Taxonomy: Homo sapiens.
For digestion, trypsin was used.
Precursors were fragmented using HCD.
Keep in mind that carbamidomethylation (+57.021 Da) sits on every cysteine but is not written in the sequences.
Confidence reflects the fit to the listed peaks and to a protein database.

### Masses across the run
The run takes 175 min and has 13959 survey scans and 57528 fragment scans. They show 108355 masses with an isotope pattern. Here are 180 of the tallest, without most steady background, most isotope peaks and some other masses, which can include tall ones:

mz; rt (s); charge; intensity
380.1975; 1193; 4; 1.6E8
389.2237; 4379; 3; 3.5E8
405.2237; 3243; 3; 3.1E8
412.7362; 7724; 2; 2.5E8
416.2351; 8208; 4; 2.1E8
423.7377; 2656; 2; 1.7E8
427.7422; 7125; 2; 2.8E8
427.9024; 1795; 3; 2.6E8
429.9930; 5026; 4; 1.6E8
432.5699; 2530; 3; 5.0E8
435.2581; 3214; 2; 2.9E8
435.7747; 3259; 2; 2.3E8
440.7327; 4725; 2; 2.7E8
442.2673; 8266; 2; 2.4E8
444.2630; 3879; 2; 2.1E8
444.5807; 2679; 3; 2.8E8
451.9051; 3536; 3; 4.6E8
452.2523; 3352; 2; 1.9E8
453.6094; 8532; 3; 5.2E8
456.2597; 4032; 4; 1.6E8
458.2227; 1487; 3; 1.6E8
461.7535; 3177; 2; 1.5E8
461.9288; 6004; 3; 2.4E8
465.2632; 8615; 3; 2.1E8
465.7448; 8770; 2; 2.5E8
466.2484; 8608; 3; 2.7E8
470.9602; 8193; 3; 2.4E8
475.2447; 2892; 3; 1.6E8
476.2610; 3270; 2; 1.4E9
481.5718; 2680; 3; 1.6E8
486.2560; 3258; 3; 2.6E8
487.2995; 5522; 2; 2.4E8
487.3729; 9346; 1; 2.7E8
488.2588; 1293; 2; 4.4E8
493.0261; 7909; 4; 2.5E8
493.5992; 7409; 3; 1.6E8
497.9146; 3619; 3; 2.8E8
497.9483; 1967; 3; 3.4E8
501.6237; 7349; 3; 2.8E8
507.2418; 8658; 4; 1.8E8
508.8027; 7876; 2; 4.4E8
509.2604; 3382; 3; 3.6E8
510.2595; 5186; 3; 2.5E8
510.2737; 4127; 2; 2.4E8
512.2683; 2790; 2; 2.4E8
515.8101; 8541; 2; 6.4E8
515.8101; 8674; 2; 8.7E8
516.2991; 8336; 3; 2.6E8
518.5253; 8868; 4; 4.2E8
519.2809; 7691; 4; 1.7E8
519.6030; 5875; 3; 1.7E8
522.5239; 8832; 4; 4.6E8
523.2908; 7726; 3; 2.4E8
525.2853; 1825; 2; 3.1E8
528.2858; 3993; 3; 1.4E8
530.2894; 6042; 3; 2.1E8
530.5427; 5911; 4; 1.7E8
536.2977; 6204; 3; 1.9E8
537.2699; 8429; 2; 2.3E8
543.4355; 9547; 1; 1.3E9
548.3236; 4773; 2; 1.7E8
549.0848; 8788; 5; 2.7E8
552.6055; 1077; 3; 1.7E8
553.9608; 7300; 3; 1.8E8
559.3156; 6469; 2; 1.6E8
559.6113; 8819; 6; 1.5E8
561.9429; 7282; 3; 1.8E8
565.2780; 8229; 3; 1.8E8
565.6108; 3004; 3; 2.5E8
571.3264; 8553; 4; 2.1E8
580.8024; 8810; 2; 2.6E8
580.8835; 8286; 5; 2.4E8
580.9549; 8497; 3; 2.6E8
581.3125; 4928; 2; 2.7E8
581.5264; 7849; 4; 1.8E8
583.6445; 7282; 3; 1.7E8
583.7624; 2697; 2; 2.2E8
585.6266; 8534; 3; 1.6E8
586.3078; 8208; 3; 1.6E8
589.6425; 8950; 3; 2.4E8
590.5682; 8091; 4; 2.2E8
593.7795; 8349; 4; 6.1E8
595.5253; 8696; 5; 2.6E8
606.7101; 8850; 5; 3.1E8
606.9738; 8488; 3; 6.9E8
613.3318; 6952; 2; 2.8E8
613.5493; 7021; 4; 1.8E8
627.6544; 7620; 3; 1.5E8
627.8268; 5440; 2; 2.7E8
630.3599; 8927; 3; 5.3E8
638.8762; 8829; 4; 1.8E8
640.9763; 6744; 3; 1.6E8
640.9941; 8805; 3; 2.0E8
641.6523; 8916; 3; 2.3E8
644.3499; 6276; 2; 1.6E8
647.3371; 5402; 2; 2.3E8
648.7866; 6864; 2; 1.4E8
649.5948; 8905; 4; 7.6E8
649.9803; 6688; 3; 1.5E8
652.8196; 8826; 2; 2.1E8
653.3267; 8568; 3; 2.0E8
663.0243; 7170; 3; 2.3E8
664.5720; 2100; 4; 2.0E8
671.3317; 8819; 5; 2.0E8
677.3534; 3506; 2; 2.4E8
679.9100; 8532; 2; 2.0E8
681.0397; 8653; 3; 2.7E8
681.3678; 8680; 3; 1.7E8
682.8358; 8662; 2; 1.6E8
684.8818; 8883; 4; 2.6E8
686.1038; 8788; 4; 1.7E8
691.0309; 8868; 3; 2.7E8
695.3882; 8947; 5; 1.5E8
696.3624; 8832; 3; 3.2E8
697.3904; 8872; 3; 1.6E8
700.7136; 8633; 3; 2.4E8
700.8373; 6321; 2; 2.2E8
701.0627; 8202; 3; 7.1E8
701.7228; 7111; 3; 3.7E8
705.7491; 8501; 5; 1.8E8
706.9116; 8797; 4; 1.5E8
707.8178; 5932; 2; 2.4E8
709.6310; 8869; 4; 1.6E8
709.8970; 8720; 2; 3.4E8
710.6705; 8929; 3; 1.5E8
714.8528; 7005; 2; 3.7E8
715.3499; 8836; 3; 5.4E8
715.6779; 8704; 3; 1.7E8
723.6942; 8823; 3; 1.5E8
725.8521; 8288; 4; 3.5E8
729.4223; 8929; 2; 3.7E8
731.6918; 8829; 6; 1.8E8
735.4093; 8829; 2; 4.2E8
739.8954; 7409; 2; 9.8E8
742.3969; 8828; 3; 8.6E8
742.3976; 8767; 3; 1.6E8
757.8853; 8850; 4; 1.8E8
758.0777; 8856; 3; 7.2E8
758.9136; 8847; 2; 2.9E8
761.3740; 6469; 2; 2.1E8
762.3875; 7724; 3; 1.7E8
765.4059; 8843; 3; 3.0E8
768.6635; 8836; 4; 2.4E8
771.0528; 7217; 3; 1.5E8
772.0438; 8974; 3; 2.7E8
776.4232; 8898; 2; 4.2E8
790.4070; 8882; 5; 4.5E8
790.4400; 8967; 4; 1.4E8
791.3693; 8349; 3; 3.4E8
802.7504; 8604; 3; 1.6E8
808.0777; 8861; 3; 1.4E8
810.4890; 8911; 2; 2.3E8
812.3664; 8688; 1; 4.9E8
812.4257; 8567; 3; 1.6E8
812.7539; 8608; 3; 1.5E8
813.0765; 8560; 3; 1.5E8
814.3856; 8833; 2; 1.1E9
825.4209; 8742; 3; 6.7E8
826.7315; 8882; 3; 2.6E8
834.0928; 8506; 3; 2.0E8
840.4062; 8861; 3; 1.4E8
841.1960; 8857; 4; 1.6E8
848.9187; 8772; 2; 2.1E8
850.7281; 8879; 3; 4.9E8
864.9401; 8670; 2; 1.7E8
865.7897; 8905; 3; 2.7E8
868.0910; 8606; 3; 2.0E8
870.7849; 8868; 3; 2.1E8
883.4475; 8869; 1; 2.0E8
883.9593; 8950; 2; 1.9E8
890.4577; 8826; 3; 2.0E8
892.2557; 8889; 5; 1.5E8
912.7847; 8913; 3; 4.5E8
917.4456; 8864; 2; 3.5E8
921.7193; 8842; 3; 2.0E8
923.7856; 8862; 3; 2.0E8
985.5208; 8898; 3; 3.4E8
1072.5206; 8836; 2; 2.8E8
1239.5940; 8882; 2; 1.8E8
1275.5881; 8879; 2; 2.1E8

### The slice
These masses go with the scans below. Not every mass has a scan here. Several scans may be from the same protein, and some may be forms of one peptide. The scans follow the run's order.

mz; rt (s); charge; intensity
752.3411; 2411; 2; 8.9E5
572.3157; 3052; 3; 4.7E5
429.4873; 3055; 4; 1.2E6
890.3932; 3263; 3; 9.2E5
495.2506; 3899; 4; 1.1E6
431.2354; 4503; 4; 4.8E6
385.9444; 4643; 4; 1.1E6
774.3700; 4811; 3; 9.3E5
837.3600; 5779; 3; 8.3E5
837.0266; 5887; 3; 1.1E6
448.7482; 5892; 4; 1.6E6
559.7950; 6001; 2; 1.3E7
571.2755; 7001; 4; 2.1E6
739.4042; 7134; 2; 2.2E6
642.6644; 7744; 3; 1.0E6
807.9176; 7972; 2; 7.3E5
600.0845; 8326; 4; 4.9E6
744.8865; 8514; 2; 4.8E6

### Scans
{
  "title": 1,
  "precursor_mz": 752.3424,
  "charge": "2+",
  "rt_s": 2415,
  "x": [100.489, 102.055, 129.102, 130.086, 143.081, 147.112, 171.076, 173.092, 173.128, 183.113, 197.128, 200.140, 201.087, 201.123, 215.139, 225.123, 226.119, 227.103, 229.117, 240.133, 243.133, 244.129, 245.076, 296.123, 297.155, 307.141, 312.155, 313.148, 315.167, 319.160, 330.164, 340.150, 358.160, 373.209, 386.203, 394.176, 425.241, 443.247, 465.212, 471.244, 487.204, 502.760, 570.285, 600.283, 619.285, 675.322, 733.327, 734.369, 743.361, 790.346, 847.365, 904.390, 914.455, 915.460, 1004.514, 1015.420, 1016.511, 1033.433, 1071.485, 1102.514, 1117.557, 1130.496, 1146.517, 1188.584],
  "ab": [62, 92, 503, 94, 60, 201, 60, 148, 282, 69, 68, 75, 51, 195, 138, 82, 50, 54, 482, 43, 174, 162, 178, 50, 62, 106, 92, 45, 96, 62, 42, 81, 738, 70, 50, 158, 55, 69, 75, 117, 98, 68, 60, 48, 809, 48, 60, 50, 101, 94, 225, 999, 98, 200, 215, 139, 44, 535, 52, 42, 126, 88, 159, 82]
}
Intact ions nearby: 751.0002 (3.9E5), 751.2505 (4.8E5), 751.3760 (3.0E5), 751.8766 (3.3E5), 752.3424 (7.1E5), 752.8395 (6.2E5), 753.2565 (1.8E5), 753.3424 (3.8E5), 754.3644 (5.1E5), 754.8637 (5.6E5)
Matched peaks: y1 +K = 147.112 | y2 +C = 307.141 | y3 +S = 394.176 | y4 +A = 465.212 | y6 +PG = 619.285 | y7 +N = 733.327 | y8 +G = 790.346 | y9 +G = 847.365 | y10 +G = 904.390 | y11 +E = 1033.433 | y12 +L = 1146.517 | b2 +LD = 229.117 | b3 +E = 358.160 | b4 +L = 471.244 | b5 +E = 600.283 | y1-H2O = 129.102 | y1-NH3 = 130.086 | y11-H2O = 1015.420 | b3-H2O = 340.150 | a2 = 201.123 | a3 = 330.164 | a4 = 443.247 | internal-EL-CO = 215.139 | internal-EL-H2O = 225.123 | internal-PGA = 226.119 | internal-EL = 243.133 | internal-DE = 245.076 | internal-PGAS = 313.148 | internal-DELE = 487.204 | immonium E = 102.055
Sequence: LDELEGGGNPGASCK
Probability correct: 99%
Not ruled out: n/a

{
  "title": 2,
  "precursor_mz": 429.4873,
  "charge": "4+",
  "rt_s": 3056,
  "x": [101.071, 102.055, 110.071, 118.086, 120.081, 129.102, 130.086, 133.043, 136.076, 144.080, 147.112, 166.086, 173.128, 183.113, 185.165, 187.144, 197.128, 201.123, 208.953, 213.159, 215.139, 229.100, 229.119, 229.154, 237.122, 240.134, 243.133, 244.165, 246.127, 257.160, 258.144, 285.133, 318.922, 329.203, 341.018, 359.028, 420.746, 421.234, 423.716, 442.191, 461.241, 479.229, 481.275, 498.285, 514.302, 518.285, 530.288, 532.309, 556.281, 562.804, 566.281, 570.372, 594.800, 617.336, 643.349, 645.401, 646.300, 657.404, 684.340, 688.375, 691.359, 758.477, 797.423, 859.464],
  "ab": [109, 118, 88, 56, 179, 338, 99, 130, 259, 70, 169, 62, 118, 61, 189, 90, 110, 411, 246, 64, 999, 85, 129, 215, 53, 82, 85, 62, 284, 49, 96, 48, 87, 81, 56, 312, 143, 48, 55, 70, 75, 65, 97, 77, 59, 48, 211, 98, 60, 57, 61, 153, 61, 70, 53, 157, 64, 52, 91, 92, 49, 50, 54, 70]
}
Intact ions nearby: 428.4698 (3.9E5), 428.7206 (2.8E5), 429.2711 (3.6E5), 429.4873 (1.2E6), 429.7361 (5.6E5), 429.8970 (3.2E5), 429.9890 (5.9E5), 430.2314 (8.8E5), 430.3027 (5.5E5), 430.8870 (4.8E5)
Matched peaks: y1 +K = 147.112 | y4 +EKQ = 532.309 | y6 +IL = 758.477 | y12(3+) = 481.275 | b8(2+) = 479.229 | y1-H2O = 129.102 | y1-NH3 = 130.086 | y2-H2O = 257.160 | y2-NH3 = 258.144 | y4-H2O = 514.302 | a1 = 133.043 | a2 = 246.127 | immonium Q = 101.071 | immonium E = 102.055
Sequence: CLAAREQQILEKQK
Probability correct: 90%
Not ruled out: n/a

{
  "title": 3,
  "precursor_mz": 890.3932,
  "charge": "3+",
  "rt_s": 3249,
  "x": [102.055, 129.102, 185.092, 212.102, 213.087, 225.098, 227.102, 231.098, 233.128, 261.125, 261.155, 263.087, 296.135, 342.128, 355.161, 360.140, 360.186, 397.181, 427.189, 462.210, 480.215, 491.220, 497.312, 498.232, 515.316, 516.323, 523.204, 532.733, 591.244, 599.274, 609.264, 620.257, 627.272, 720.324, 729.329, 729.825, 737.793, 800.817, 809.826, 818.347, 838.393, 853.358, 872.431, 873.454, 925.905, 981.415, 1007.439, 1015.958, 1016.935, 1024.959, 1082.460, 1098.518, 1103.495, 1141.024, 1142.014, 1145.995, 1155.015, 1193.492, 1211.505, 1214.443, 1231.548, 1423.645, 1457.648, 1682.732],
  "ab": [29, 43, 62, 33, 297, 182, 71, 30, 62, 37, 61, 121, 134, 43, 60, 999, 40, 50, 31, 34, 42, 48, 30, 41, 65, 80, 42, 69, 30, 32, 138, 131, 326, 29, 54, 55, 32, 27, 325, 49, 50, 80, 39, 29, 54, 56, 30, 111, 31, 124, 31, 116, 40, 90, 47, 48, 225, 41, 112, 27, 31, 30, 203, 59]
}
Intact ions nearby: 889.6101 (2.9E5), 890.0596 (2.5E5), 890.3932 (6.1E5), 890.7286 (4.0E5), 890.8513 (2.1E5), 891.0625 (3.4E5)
Matched peaks: no ion series assigned
Sequence: none found

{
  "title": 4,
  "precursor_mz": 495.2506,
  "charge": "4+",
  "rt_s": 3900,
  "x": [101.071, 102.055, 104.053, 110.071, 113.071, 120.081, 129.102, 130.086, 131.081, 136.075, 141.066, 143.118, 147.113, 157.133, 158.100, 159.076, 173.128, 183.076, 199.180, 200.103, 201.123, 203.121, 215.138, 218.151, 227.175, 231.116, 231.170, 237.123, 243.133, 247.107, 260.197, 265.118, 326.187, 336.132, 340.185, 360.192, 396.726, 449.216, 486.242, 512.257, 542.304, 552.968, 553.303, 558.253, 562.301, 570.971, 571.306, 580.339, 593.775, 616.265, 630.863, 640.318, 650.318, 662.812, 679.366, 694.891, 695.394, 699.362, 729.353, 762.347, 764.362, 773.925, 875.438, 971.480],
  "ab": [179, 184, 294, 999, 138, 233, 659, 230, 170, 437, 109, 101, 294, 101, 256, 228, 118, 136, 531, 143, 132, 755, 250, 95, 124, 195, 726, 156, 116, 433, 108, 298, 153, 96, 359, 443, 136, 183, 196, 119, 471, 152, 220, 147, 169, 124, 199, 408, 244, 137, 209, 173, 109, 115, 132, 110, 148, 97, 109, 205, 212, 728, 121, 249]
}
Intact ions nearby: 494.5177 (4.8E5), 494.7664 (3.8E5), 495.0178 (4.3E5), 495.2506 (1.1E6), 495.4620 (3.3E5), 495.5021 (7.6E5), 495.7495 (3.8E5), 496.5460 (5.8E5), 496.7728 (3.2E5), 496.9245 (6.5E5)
Matched peaks: y1 +K = 147.113 | y2 +A = 218.151 | y4 +AC = 449.216 | y5 +L = 562.301 | y6 +H = 699.362 | y10(2+) = 558.253 | y11(2+) +A = 593.775 | y12(2+) +L = 650.318 | b5 = 542.304 | b6 +H = 679.366 | b6(2+) = 340.185 | b7(2+) +L = 396.726 | b9(2+) +AC = 512.257 | b12(2+) +AGQ = 640.318 | y1-H2O = 129.102 | y1-NH3 = 130.086 | y2-NH3 = 201.123 | immonium Q = 101.071 | immonium H = 110.071
Sequence: NRSALHLACAGQHLACAK
Probability correct: 99%
Not ruled out: n/a

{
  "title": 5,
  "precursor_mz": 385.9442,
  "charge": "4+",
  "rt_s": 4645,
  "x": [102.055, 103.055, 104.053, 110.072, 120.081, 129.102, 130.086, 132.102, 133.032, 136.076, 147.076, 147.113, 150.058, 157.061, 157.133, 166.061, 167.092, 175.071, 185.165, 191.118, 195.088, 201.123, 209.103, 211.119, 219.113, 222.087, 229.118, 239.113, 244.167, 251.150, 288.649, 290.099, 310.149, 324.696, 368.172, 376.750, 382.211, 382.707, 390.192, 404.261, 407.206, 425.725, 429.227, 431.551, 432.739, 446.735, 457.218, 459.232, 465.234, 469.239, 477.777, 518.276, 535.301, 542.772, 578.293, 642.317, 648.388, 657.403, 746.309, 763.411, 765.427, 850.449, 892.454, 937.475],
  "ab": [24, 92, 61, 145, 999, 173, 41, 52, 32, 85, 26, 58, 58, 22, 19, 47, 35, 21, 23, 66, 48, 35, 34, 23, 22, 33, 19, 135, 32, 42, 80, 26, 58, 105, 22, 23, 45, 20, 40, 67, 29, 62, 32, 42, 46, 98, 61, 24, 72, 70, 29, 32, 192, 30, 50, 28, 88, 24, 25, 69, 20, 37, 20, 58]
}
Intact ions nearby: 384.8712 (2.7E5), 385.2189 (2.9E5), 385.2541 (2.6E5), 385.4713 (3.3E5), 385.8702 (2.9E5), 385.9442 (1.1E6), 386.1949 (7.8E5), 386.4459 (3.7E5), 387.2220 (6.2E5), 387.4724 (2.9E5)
Matched peaks: y1 +K = 147.113 | y3 +RT = 404.261 | y4 +M = 535.301 | y5 +L = 648.388 | y5(2+) = 324.696 | y6 +D = 763.411 | y6(2+) = 382.211 | y7 +S = 850.449 | y7(2+) = 425.725 | y8 +S = 937.475 | y8(2+) = 469.239 | y9(2+) +F = 542.772 | y10(2+) +A = 578.293 | y11(3+) +H = 431.551 | y12(3+) +T = 465.234 | b4 = 457.218 | y1-H2O = 129.102 | y1-NH3 = 130.086 | y4-NH3 = 518.276 | b3-H2O = 368.172 | internal-SS-CO = 147.076 | internal-SS-H2O = 157.061 | internal-SS = 175.071 | internal-AF-CO = 191.118 | internal-DL-CO = 201.123 | internal-HA = 209.103 | internal-TH-CO = 211.119 | internal-AF = 219.113 | internal-DL = 229.118 | internal-TH = 239.113 | internal-SSD = 290.099 | internal-THA = 310.149 | immonium M = 104.053 | immonium H = 110.072 | immonium F = 120.081
Sequence: FTHAFSSDLMRTK
Probability correct: 99%
Not ruled out: n/a

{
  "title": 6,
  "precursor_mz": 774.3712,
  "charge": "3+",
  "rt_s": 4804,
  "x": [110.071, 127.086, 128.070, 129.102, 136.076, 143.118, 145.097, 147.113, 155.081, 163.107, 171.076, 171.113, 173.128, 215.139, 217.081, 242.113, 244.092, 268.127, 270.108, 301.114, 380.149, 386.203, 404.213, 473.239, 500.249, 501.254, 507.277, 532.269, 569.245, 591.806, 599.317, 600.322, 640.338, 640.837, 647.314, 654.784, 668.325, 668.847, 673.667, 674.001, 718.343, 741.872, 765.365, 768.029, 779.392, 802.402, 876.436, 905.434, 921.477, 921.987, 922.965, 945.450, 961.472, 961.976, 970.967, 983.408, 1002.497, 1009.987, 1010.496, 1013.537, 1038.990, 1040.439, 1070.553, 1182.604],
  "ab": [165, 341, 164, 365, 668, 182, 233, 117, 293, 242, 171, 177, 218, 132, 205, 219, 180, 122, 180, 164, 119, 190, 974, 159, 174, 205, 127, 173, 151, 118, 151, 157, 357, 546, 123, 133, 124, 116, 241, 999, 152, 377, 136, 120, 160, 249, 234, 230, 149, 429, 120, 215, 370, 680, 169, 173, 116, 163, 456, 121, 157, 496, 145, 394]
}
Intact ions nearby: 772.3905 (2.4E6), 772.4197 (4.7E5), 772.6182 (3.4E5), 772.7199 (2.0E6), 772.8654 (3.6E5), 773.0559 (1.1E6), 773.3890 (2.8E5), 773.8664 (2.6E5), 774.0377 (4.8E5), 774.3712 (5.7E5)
Matched peaks: no ion series assigned
Sequence: no peptide assigned

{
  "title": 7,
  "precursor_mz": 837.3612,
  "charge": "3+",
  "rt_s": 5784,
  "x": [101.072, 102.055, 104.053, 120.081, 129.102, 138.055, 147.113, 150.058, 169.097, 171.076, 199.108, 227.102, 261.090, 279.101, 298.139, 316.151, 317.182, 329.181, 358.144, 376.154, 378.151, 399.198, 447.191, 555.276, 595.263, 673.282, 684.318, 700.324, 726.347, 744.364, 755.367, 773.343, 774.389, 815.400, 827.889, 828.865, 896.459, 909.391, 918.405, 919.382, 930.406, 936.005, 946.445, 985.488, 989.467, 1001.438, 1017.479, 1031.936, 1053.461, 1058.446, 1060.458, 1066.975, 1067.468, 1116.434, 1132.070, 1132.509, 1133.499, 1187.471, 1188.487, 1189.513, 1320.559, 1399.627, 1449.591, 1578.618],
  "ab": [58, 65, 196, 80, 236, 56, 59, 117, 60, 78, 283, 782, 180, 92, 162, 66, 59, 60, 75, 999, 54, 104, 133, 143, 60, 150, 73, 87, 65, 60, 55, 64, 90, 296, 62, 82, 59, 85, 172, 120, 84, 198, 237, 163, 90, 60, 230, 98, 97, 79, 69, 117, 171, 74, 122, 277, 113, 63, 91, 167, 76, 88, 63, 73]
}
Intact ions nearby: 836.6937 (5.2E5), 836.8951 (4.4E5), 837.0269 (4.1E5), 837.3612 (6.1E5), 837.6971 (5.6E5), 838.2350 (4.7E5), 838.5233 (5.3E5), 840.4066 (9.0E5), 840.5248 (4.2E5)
Matched peaks: y1 +M = 150.058 | y2 +E = 279.101 | y3 +P = 376.154 | y4 +A = 447.191 | y6 +PE = 673.282 | y8 +KE = 930.406 | y10 +EE = 1188.487 | b7 = 744.364 | b8 +A = 815.400 | b9 +M = 946.445 | b10 +A = 1017.479 | b11 +N[+0.9840] = 1132.509 | b12 +G = 1189.513 | b12(2+) = 595.263 | b13 +M = 1320.559 | b14 +E = 1449.591 | b17(2+) +EKE = 918.405 | b20(2+) +PEA = 1066.975 | y2-H2O = 261.090 | y3-H2O = 358.144 | b7-H2O = 726.347 | b8-H2O(2+) = 399.198 | b17-H2O(2+) = 909.391 | b20-NH3(2+) = 1058.446 | internal-AP = 169.097 | internal-EP-CO = 199.108 | internal-EP = 227.102 | internal-PEA = 298.139 | immonium E = 102.055 | immonium M = 104.053 | b20(2+) M+1 = 1067.468
Sequence: RLNEGSSAMAN[+0.9840]GMEEKEPEAPEM selected as M+2
Probability correct: 90%
Not ruled out: n/a

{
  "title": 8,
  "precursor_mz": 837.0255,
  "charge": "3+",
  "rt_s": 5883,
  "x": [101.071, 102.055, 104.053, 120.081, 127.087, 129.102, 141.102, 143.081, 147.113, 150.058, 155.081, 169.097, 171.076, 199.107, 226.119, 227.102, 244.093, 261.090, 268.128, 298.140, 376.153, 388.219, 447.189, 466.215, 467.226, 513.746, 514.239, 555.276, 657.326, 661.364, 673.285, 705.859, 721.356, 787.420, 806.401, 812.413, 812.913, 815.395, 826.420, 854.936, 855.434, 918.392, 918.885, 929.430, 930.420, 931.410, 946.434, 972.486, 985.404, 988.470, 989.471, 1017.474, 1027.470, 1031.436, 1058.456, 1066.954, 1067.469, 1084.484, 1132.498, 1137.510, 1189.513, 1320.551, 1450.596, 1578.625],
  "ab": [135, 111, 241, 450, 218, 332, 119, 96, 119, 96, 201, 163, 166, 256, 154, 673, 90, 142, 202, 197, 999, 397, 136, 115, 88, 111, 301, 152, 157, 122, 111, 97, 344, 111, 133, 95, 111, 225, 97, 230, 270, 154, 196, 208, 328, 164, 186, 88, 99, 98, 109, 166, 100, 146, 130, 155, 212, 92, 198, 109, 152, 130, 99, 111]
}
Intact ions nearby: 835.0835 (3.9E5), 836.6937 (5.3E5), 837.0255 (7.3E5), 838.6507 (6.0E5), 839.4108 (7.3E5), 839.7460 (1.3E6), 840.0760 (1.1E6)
Matched peaks: y1 +M = 150.058 | y3 +PE = 376.153 | y4 +A = 447.189 | y6 +PE = 673.285 | y8 +KE = 930.420 | b6 = 657.326 | b8 +SA = 815.395 | b9 +M = 946.434 | b10 +A = 1017.474 | b11 +N[+0.9840] = 1132.498 | b12 +G = 1189.513 | b13 +M = 1320.551 | b15 +EE = 1578.625 | b17(2+) +KE = 918.392 | b19(2+) +PE = 1031.436 | b20(2+) +A = 1066.954 | y2-H2O = 261.090 | b2-NH3(2+) = 127.087 | b20-NH3(2+) = 1058.456 | a10 = 989.471 | internal-AN[+0.9840]G = 244.093 | internal-PEA = 298.140 | immonium E = 102.055 | immonium M = 104.053 | b17(2+) M+1 = 918.885
Sequence: RLNEGSSAMAN[+0.9840]GMEEKEPEAPEM selected as M+1
Probability correct: 90%
Not ruled out: n/a

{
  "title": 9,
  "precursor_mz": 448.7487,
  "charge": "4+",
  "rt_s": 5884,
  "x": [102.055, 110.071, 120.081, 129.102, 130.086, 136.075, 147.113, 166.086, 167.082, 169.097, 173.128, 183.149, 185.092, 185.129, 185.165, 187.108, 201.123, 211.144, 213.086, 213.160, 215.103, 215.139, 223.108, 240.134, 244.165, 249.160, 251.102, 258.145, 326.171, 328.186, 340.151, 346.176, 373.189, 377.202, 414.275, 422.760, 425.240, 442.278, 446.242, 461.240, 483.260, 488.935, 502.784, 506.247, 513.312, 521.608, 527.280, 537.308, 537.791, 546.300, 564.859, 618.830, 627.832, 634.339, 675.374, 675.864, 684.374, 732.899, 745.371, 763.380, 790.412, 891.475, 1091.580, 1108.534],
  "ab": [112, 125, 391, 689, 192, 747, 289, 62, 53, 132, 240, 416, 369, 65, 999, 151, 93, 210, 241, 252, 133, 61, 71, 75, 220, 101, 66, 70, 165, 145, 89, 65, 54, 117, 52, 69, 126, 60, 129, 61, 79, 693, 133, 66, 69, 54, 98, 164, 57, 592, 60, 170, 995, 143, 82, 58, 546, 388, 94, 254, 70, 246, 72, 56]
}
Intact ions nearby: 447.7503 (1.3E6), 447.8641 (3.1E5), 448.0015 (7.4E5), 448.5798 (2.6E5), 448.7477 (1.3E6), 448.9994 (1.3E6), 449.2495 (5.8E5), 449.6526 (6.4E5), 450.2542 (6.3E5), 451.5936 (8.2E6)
Matched peaks: y1 +K = 147.113 | y3 +TE = 377.202 | y4 +E = 506.247 | y5 +K = 634.339 | y6 +E = 763.380 | y7 +K = 891.475 | y7(2+) = 446.242 | y8(2+) +I = 502.784 | y9(2+) +S = 546.300 | y10(2+) +Y = 627.832 | y11(2+) +L = 684.374 | y12(2+) +P = 732.899 | y12(3+) = 488.935 | y13(2+) +D = 790.412 | y13(3+) = 527.280 | b2 +LV = 213.160 | b3 +D = 328.186 | b4 +P = 425.240 | y1-H2O = 129.102 | y1-NH3 = 130.086 | y2-H2O = 258.145 | y6-H2O = 745.371 | y6-H2O(2+) = 373.189 | y9-NH3(2+) = 537.791 | y10-H2O(2+) = 618.830 | y11-H2O(2+) = 675.374 | y11-NH3(2+) = 675.864 | a2 = 185.165 | internal-SI-CO = 173.128 | internal-PL-CO = 183.149 | internal-DP-CO = 185.092 | internal-VD-CO = 187.108 | internal-SI = 201.123 | internal-PL = 211.144 | internal-DP = 213.086 | internal-VD = 215.103 | internal-YS-CO = 223.108 | internal-YS = 251.102 | internal-DPL = 326.171 | internal-PLYS = 461.240 | immonium E = 102.055 | immonium Y = 136.075
Sequence: LVDPLYSIKEKETEK
Probability correct: 99%
Not ruled out: n/a

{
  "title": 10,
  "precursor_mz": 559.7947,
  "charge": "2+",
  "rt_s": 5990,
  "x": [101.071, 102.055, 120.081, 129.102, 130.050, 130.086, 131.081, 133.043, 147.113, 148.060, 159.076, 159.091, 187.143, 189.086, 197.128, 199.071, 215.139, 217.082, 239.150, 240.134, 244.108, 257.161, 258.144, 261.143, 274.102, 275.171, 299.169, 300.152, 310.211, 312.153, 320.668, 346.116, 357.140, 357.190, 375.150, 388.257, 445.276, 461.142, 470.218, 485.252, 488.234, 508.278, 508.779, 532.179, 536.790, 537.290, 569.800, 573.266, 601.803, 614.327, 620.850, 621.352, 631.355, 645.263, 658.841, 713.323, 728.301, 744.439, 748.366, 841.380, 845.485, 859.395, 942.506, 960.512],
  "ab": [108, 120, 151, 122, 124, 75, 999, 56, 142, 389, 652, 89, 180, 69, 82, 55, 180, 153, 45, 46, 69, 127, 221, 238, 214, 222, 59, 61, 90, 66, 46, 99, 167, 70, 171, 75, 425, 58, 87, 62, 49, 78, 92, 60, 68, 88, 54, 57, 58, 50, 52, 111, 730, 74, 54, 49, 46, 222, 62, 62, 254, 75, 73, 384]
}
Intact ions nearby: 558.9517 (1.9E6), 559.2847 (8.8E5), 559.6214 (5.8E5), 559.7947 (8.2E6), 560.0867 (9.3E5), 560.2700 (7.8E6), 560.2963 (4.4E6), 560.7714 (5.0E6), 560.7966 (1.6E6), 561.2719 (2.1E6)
Matched peaks: y1 +K = 147.113 | y2 +Q = 275.171 | y3 +I = 388.257 | y4 +G = 445.276 | y5 +W = 631.355 | y6 +L = 744.439 | y7 +T = 845.485 | y8 +D = 960.512 | b2 +SA = 159.076 | b3 +D = 274.102 | b4 +T = 375.150 | b5 +L = 488.234 | y1-H2O = 129.102 | y1-NH3 = 130.086 | y2-H2O = 257.161 | y2-NH3 = 258.144 | y5-NH3 = 614.327 | y8-H2O = 942.506 | b4-H2O = 357.140 | b7-H2O = 713.323 | a2 = 131.081 | internal-TL-CO = 187.143 | internal-DT-CO = 189.086 | internal-TL-H2O = 197.128 | internal-DT-H2O = 199.071 | internal-TL = 215.139 | internal-DT = 217.082 | internal-WG = 244.108 | internal-GIQ = 299.169 | internal-LWG = 357.190 | internal-WGIQ = 485.252 | immonium Q = 101.071 | immonium W = 159.091
Sequence: SADTLWGIQK
Probability correct: 99%
Not ruled out: n/a

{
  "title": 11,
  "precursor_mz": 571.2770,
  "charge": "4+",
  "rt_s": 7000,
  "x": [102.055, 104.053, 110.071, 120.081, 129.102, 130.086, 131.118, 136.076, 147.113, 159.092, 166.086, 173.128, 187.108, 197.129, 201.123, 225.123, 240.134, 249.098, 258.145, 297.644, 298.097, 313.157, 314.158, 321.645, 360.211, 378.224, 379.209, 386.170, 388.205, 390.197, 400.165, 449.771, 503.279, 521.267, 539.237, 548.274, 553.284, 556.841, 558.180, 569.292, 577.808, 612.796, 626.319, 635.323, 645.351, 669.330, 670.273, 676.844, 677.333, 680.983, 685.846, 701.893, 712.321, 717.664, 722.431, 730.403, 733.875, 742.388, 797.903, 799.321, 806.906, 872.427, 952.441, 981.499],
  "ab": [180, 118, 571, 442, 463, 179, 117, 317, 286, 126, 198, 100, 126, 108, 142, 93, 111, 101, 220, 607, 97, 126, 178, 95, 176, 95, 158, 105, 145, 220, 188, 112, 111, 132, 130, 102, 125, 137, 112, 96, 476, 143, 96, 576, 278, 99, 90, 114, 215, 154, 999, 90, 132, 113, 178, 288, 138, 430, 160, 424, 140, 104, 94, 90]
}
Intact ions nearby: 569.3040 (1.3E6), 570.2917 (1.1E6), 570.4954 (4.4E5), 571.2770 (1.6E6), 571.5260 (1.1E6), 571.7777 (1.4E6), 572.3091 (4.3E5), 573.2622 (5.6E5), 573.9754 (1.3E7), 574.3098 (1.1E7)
Matched peaks: y1 +K = 147.113 | y3 +NE = 390.197 | y4 +L = 503.279 | y8(2+) = 521.267 | y9(2+) +L = 577.808 | y10(2+) +D = 635.323 | y11(2+) +T = 685.846 | y12(2+) +L = 742.388 | y13(2+) +E = 806.906 | y14(2+) +M = 872.427 | y15(2+) +C = 952.441 | y16(3+) +H = 680.983 | b3 +LQH = 379.209 | b4 +C = 539.237 | b5 +M = 670.273 | b6 +E = 799.321 | b6(2+) = 400.165 | y1-H2O = 129.102 | y1-NH3 = 130.086 | y2-H2O = 258.145 | y9-NH3(2+) = 569.292 | y10-H2O(2+) = 626.319 | y11-H2O(2+) = 676.844 | y11-NH3(2+) = 677.333 | y12-NH3(2+) = 733.875 | y13-H2O(2+) = 797.903 | b2-NH3 = 225.123 | internal-HC = 298.097 | internal-HCME = 558.180 | immonium E = 102.055 | immonium M = 104.053 | immonium H = 110.071
Sequence: LQHCMELTDLMRNHLNEK
Probability correct: 99%
Not ruled out: n/a

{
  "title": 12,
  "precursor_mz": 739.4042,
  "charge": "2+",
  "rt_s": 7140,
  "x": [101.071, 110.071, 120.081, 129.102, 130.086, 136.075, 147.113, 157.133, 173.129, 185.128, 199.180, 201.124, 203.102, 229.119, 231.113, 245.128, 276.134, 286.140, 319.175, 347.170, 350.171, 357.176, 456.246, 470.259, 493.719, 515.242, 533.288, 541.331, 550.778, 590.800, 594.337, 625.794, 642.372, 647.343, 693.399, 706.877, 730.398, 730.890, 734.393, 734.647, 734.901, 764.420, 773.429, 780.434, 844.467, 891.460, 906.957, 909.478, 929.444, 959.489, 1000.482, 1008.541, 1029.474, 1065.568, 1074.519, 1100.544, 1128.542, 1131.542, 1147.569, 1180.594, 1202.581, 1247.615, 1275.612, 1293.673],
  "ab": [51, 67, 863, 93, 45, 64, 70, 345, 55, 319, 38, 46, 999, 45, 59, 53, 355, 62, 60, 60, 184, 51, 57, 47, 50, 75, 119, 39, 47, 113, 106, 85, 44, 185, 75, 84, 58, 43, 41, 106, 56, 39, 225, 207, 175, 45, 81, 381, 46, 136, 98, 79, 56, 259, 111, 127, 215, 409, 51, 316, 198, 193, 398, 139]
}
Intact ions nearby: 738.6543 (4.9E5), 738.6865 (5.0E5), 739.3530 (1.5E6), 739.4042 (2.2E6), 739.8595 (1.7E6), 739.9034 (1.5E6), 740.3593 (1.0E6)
Matched peaks: y1 +K = 147.113 | y5 = 594.337 | y6 +V = 693.399 | y7 +S = 780.434 | y8 +E = 909.478 | y9 +V = 1008.541 | y10 +G = 1065.568 | y10(2+) = 533.288 | y11 +D = 1180.594 | y11(2+) = 590.800 | y12 +I = 1293.673 | y12(2+) = 647.343 | b2 +AI = 185.128 | b5 +IDG = 470.259 | y1-H2O = 129.102 | y1-NH3 = 130.086 | y8-H2O = 891.460 | a2 = 157.133 | precursor-H2O(2+) = 730.398 | precursor-NH3(2+) = 730.890 | internal-ID-CO = 201.124 | internal-ID = 229.119 | internal-IDG = 286.140 | immonium F = 120.081
Sequence: AIIDGVESVSRFGK
Probability correct: 99%
Not ruled out: n/a

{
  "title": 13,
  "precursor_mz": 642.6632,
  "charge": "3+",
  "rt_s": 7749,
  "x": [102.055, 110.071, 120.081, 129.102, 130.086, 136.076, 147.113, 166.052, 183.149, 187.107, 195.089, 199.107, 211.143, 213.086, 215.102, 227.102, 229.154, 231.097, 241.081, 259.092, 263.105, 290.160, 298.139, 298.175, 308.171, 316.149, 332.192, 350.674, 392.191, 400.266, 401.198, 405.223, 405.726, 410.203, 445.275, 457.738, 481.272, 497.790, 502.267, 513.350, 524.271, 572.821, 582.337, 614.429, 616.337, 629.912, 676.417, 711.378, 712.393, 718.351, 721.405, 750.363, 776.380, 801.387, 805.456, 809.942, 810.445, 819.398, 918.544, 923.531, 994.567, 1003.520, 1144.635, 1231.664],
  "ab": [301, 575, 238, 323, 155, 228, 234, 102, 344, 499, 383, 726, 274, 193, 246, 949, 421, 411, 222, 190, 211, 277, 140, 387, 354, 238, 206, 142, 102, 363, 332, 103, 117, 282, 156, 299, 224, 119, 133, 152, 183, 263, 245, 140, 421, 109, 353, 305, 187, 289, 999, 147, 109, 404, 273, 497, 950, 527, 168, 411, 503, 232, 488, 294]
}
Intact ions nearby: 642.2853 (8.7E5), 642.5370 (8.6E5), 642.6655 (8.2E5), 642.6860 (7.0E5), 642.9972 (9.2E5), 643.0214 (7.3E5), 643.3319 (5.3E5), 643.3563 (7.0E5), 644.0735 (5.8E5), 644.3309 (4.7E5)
Matched peaks: y1 +K = 147.113 | y3 +PR = 400.266 | y4 +I = 513.350 | y5 +Y = 676.417 | y6 +E = 805.456 | y7 +L = 918.544 | y9 +PE = 1144.635 | y9(2+) = 572.821 | y10 +S = 1231.664 | y10(2+) = 616.337 | y12(2+) +PL = 721.405 | b2 +EE = 259.092 | y1-H2O = 129.102 | y1-NH3 = 130.086 | y12-H2O(2+) = 712.393 | b2-H2O = 241.081 | a1 = 102.055 | a2 = 231.097 | internal-PLS = 298.175 | internal-PEPLS = 524.271 | immonium Y = 136.076
Sequence: EEPEPLSPELEYIPRK
Probability correct: 99%
Not ruled out: n/a
Apparently also in the isolation window: HGLPPSETIAIVEHINAK (3+), giving b2 = 195.089 | b3 = 308.171 | y3 = 332.192 | b4 = 405.223 | y4 = 445.275 | y5 = 582.337 | y6 = 711.378 | b7 = 718.351 | y7 = 810.445 | b8 = 819.398 | y8 = 923.531 | y9 = 994.567 | b10 = 1003.520

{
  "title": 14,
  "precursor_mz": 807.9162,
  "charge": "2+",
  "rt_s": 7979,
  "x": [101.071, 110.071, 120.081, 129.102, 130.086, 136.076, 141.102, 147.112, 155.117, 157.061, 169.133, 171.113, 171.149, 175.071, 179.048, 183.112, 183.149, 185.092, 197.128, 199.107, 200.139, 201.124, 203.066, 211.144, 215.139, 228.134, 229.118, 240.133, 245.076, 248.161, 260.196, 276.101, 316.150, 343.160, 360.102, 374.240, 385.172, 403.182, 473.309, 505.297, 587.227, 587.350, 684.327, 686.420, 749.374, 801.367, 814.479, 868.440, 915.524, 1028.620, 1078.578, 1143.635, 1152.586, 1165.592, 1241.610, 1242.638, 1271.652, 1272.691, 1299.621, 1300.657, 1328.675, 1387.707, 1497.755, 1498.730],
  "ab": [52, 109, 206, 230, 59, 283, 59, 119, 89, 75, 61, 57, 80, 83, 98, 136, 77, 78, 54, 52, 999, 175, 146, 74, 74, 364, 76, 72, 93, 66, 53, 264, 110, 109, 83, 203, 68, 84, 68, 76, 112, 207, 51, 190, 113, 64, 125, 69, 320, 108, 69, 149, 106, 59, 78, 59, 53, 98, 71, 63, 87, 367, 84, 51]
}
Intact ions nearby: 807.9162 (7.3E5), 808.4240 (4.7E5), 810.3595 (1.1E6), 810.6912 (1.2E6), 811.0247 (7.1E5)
Matched peaks: y1 +K = 147.112 | y2 +L = 260.196 | y3 +N = 374.240 | y4 +V = 473.309 | y5 +N = 587.350 | y6 +V = 686.420 | y7 +Q = 814.479 | y8 +T = 915.524 | y9 +L = 1028.620 | y10 +D = 1143.635 | y11 +E = 1272.691 | y12 +D = 1387.707 | b2 +NI = 228.134 | b3 +D = 343.160 | b5 +ED = 587.227 | b7 +LT = 801.367 | b11 = 1241.610 | y1-H2O = 129.102 | y1-NH3 = 130.086 | a2 = 200.139 | internal-LT-H2O = 197.128 | internal-ID-CO = 201.124 | internal-LT = 215.139 | internal-ID = 229.118 | internal-DE = 245.076 | internal-DED = 360.102 | immonium Q = 101.071
Sequence: NIDEDLTQVNVNLK
Probability correct: 99%
Not ruled out: n/a

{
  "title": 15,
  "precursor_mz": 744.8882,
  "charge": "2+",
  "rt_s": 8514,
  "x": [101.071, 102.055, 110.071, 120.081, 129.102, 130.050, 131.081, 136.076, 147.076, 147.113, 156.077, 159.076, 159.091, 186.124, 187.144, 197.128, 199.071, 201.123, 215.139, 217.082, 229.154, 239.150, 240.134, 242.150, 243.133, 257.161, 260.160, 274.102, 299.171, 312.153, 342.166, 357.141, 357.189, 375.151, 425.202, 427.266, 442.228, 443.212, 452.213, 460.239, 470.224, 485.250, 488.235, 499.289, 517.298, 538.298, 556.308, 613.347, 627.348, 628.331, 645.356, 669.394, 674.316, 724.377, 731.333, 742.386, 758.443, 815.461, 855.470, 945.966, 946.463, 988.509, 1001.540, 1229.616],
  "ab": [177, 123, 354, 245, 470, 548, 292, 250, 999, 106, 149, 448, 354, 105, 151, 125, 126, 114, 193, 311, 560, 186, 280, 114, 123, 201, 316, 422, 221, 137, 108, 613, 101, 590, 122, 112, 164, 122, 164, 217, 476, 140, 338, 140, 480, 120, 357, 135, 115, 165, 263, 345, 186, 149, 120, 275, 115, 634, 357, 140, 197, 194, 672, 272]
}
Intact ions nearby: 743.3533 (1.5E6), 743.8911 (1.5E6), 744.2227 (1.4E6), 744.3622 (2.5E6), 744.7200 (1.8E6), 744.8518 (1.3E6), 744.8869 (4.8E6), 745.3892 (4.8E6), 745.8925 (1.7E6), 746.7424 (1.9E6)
Compared with scan 10, this peptide measures about 370.19 Da heavier. Recurring here: that scan's b2, b3, b4 and b5. Shifted by that mass: scan 10's y1 to 517.298 (y4 here), y2 to 645.356 (y5 here), y3 to 758.443 (y6 here), y4 to 815.461 (y7 here), y5 to 1001.540 (y8 here).
Matched peaks: y1 +Q = 147.076 | y2 +L = 260.160 | y4 +KE = 517.298 | y5 +Q = 645.356 | y6 +I = 758.443 | y7 +G = 815.461 | y8 +W = 1001.540 | b2 +SA = 159.076 | b3 +D = 274.102 | b4 +T = 375.151 | b5 +L = 488.235 | b6 +W = 674.316 | b7 +G = 731.333 | b11 = 1229.616 | y1-NH3 = 130.050 | y2-H2O = 242.150 | y2-NH3 = 243.133 | y4-H2O = 499.289 | y5-H2O = 627.348 | y5-NH3 = 628.331 | b4-H2O = 357.141 | b5-H2O = 470.224 | a2 = 131.081 | a5 = 460.239 | internal-TL-CO = 187.144 | internal-TL-H2O = 197.128 | internal-DT-H2O = 199.071 | internal-TL = 215.139 | internal-DT = 217.082 | internal-QK = 257.161 | internal-GIQ = 299.171 | internal-GIQK = 427.266 | internal-WGIQ = 485.250 | immonium Q = 101.071 | immonium E = 102.055 | immonium W = 159.091
Sequence: SADTLWGIQKELQ
Probability correct: 99%
Not ruled out: n/a

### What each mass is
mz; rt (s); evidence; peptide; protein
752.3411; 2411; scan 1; LDELEGGGNPGASCK; GOPC
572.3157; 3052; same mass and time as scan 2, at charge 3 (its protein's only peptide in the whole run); CLAAREQQILEKQK; MAP7D2 (rests on one peptide)
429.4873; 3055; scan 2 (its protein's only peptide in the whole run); CLAAREQQILEKQK; MAP7D2 (rests on one peptide)
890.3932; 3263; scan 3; unknown; -
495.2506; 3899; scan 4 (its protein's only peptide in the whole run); NRSALHLACAGQHLACAK; ANKRD16 (rests on one peptide)
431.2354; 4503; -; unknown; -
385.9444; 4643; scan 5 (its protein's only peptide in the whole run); FTHAFSSDLMRTK; TIGAR (rests on one peptide)
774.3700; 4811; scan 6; unknown; -
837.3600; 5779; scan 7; RLNEGSSAMAN[+0.9840]GMEEKEPEAPEM selected as M+2; SEPTIN9
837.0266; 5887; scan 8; RLNEGSSAMAN[+0.9840]GMEEKEPEAPEM selected as M+1; SEPTIN9
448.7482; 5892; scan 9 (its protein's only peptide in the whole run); LVDPLYSIKEKETEK; GNPDA1 (rests on one peptide)
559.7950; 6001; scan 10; SADTLWGIQK; LDHA
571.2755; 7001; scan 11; LQHCMELTDLMRNHLNEK; RMND1
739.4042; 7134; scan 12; AIIDGVESVSRFGK; PTPRZ1
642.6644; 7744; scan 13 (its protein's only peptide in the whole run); EEPEPLSPELEYIPRK; PNKD (rests on one peptide)
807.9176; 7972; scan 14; NIDEDLTQVNVNLK; PTPRZ1
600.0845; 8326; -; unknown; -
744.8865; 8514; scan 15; SADTLWGIQKELQ; LDHA

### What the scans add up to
- Scans 10 and 15: 2 peptides of L-lactate dehydrogenase A chain (LDHA, P00338). These scans cover residues 319-331 of its 332 residues.
- Scans 12 and 14: 2 peptides of Receptor-type tyrosine-protein phosphatase zeta (PTPRZ1, P23471). These scans cover residues 65-78 and 195-208 of its 2315 residues.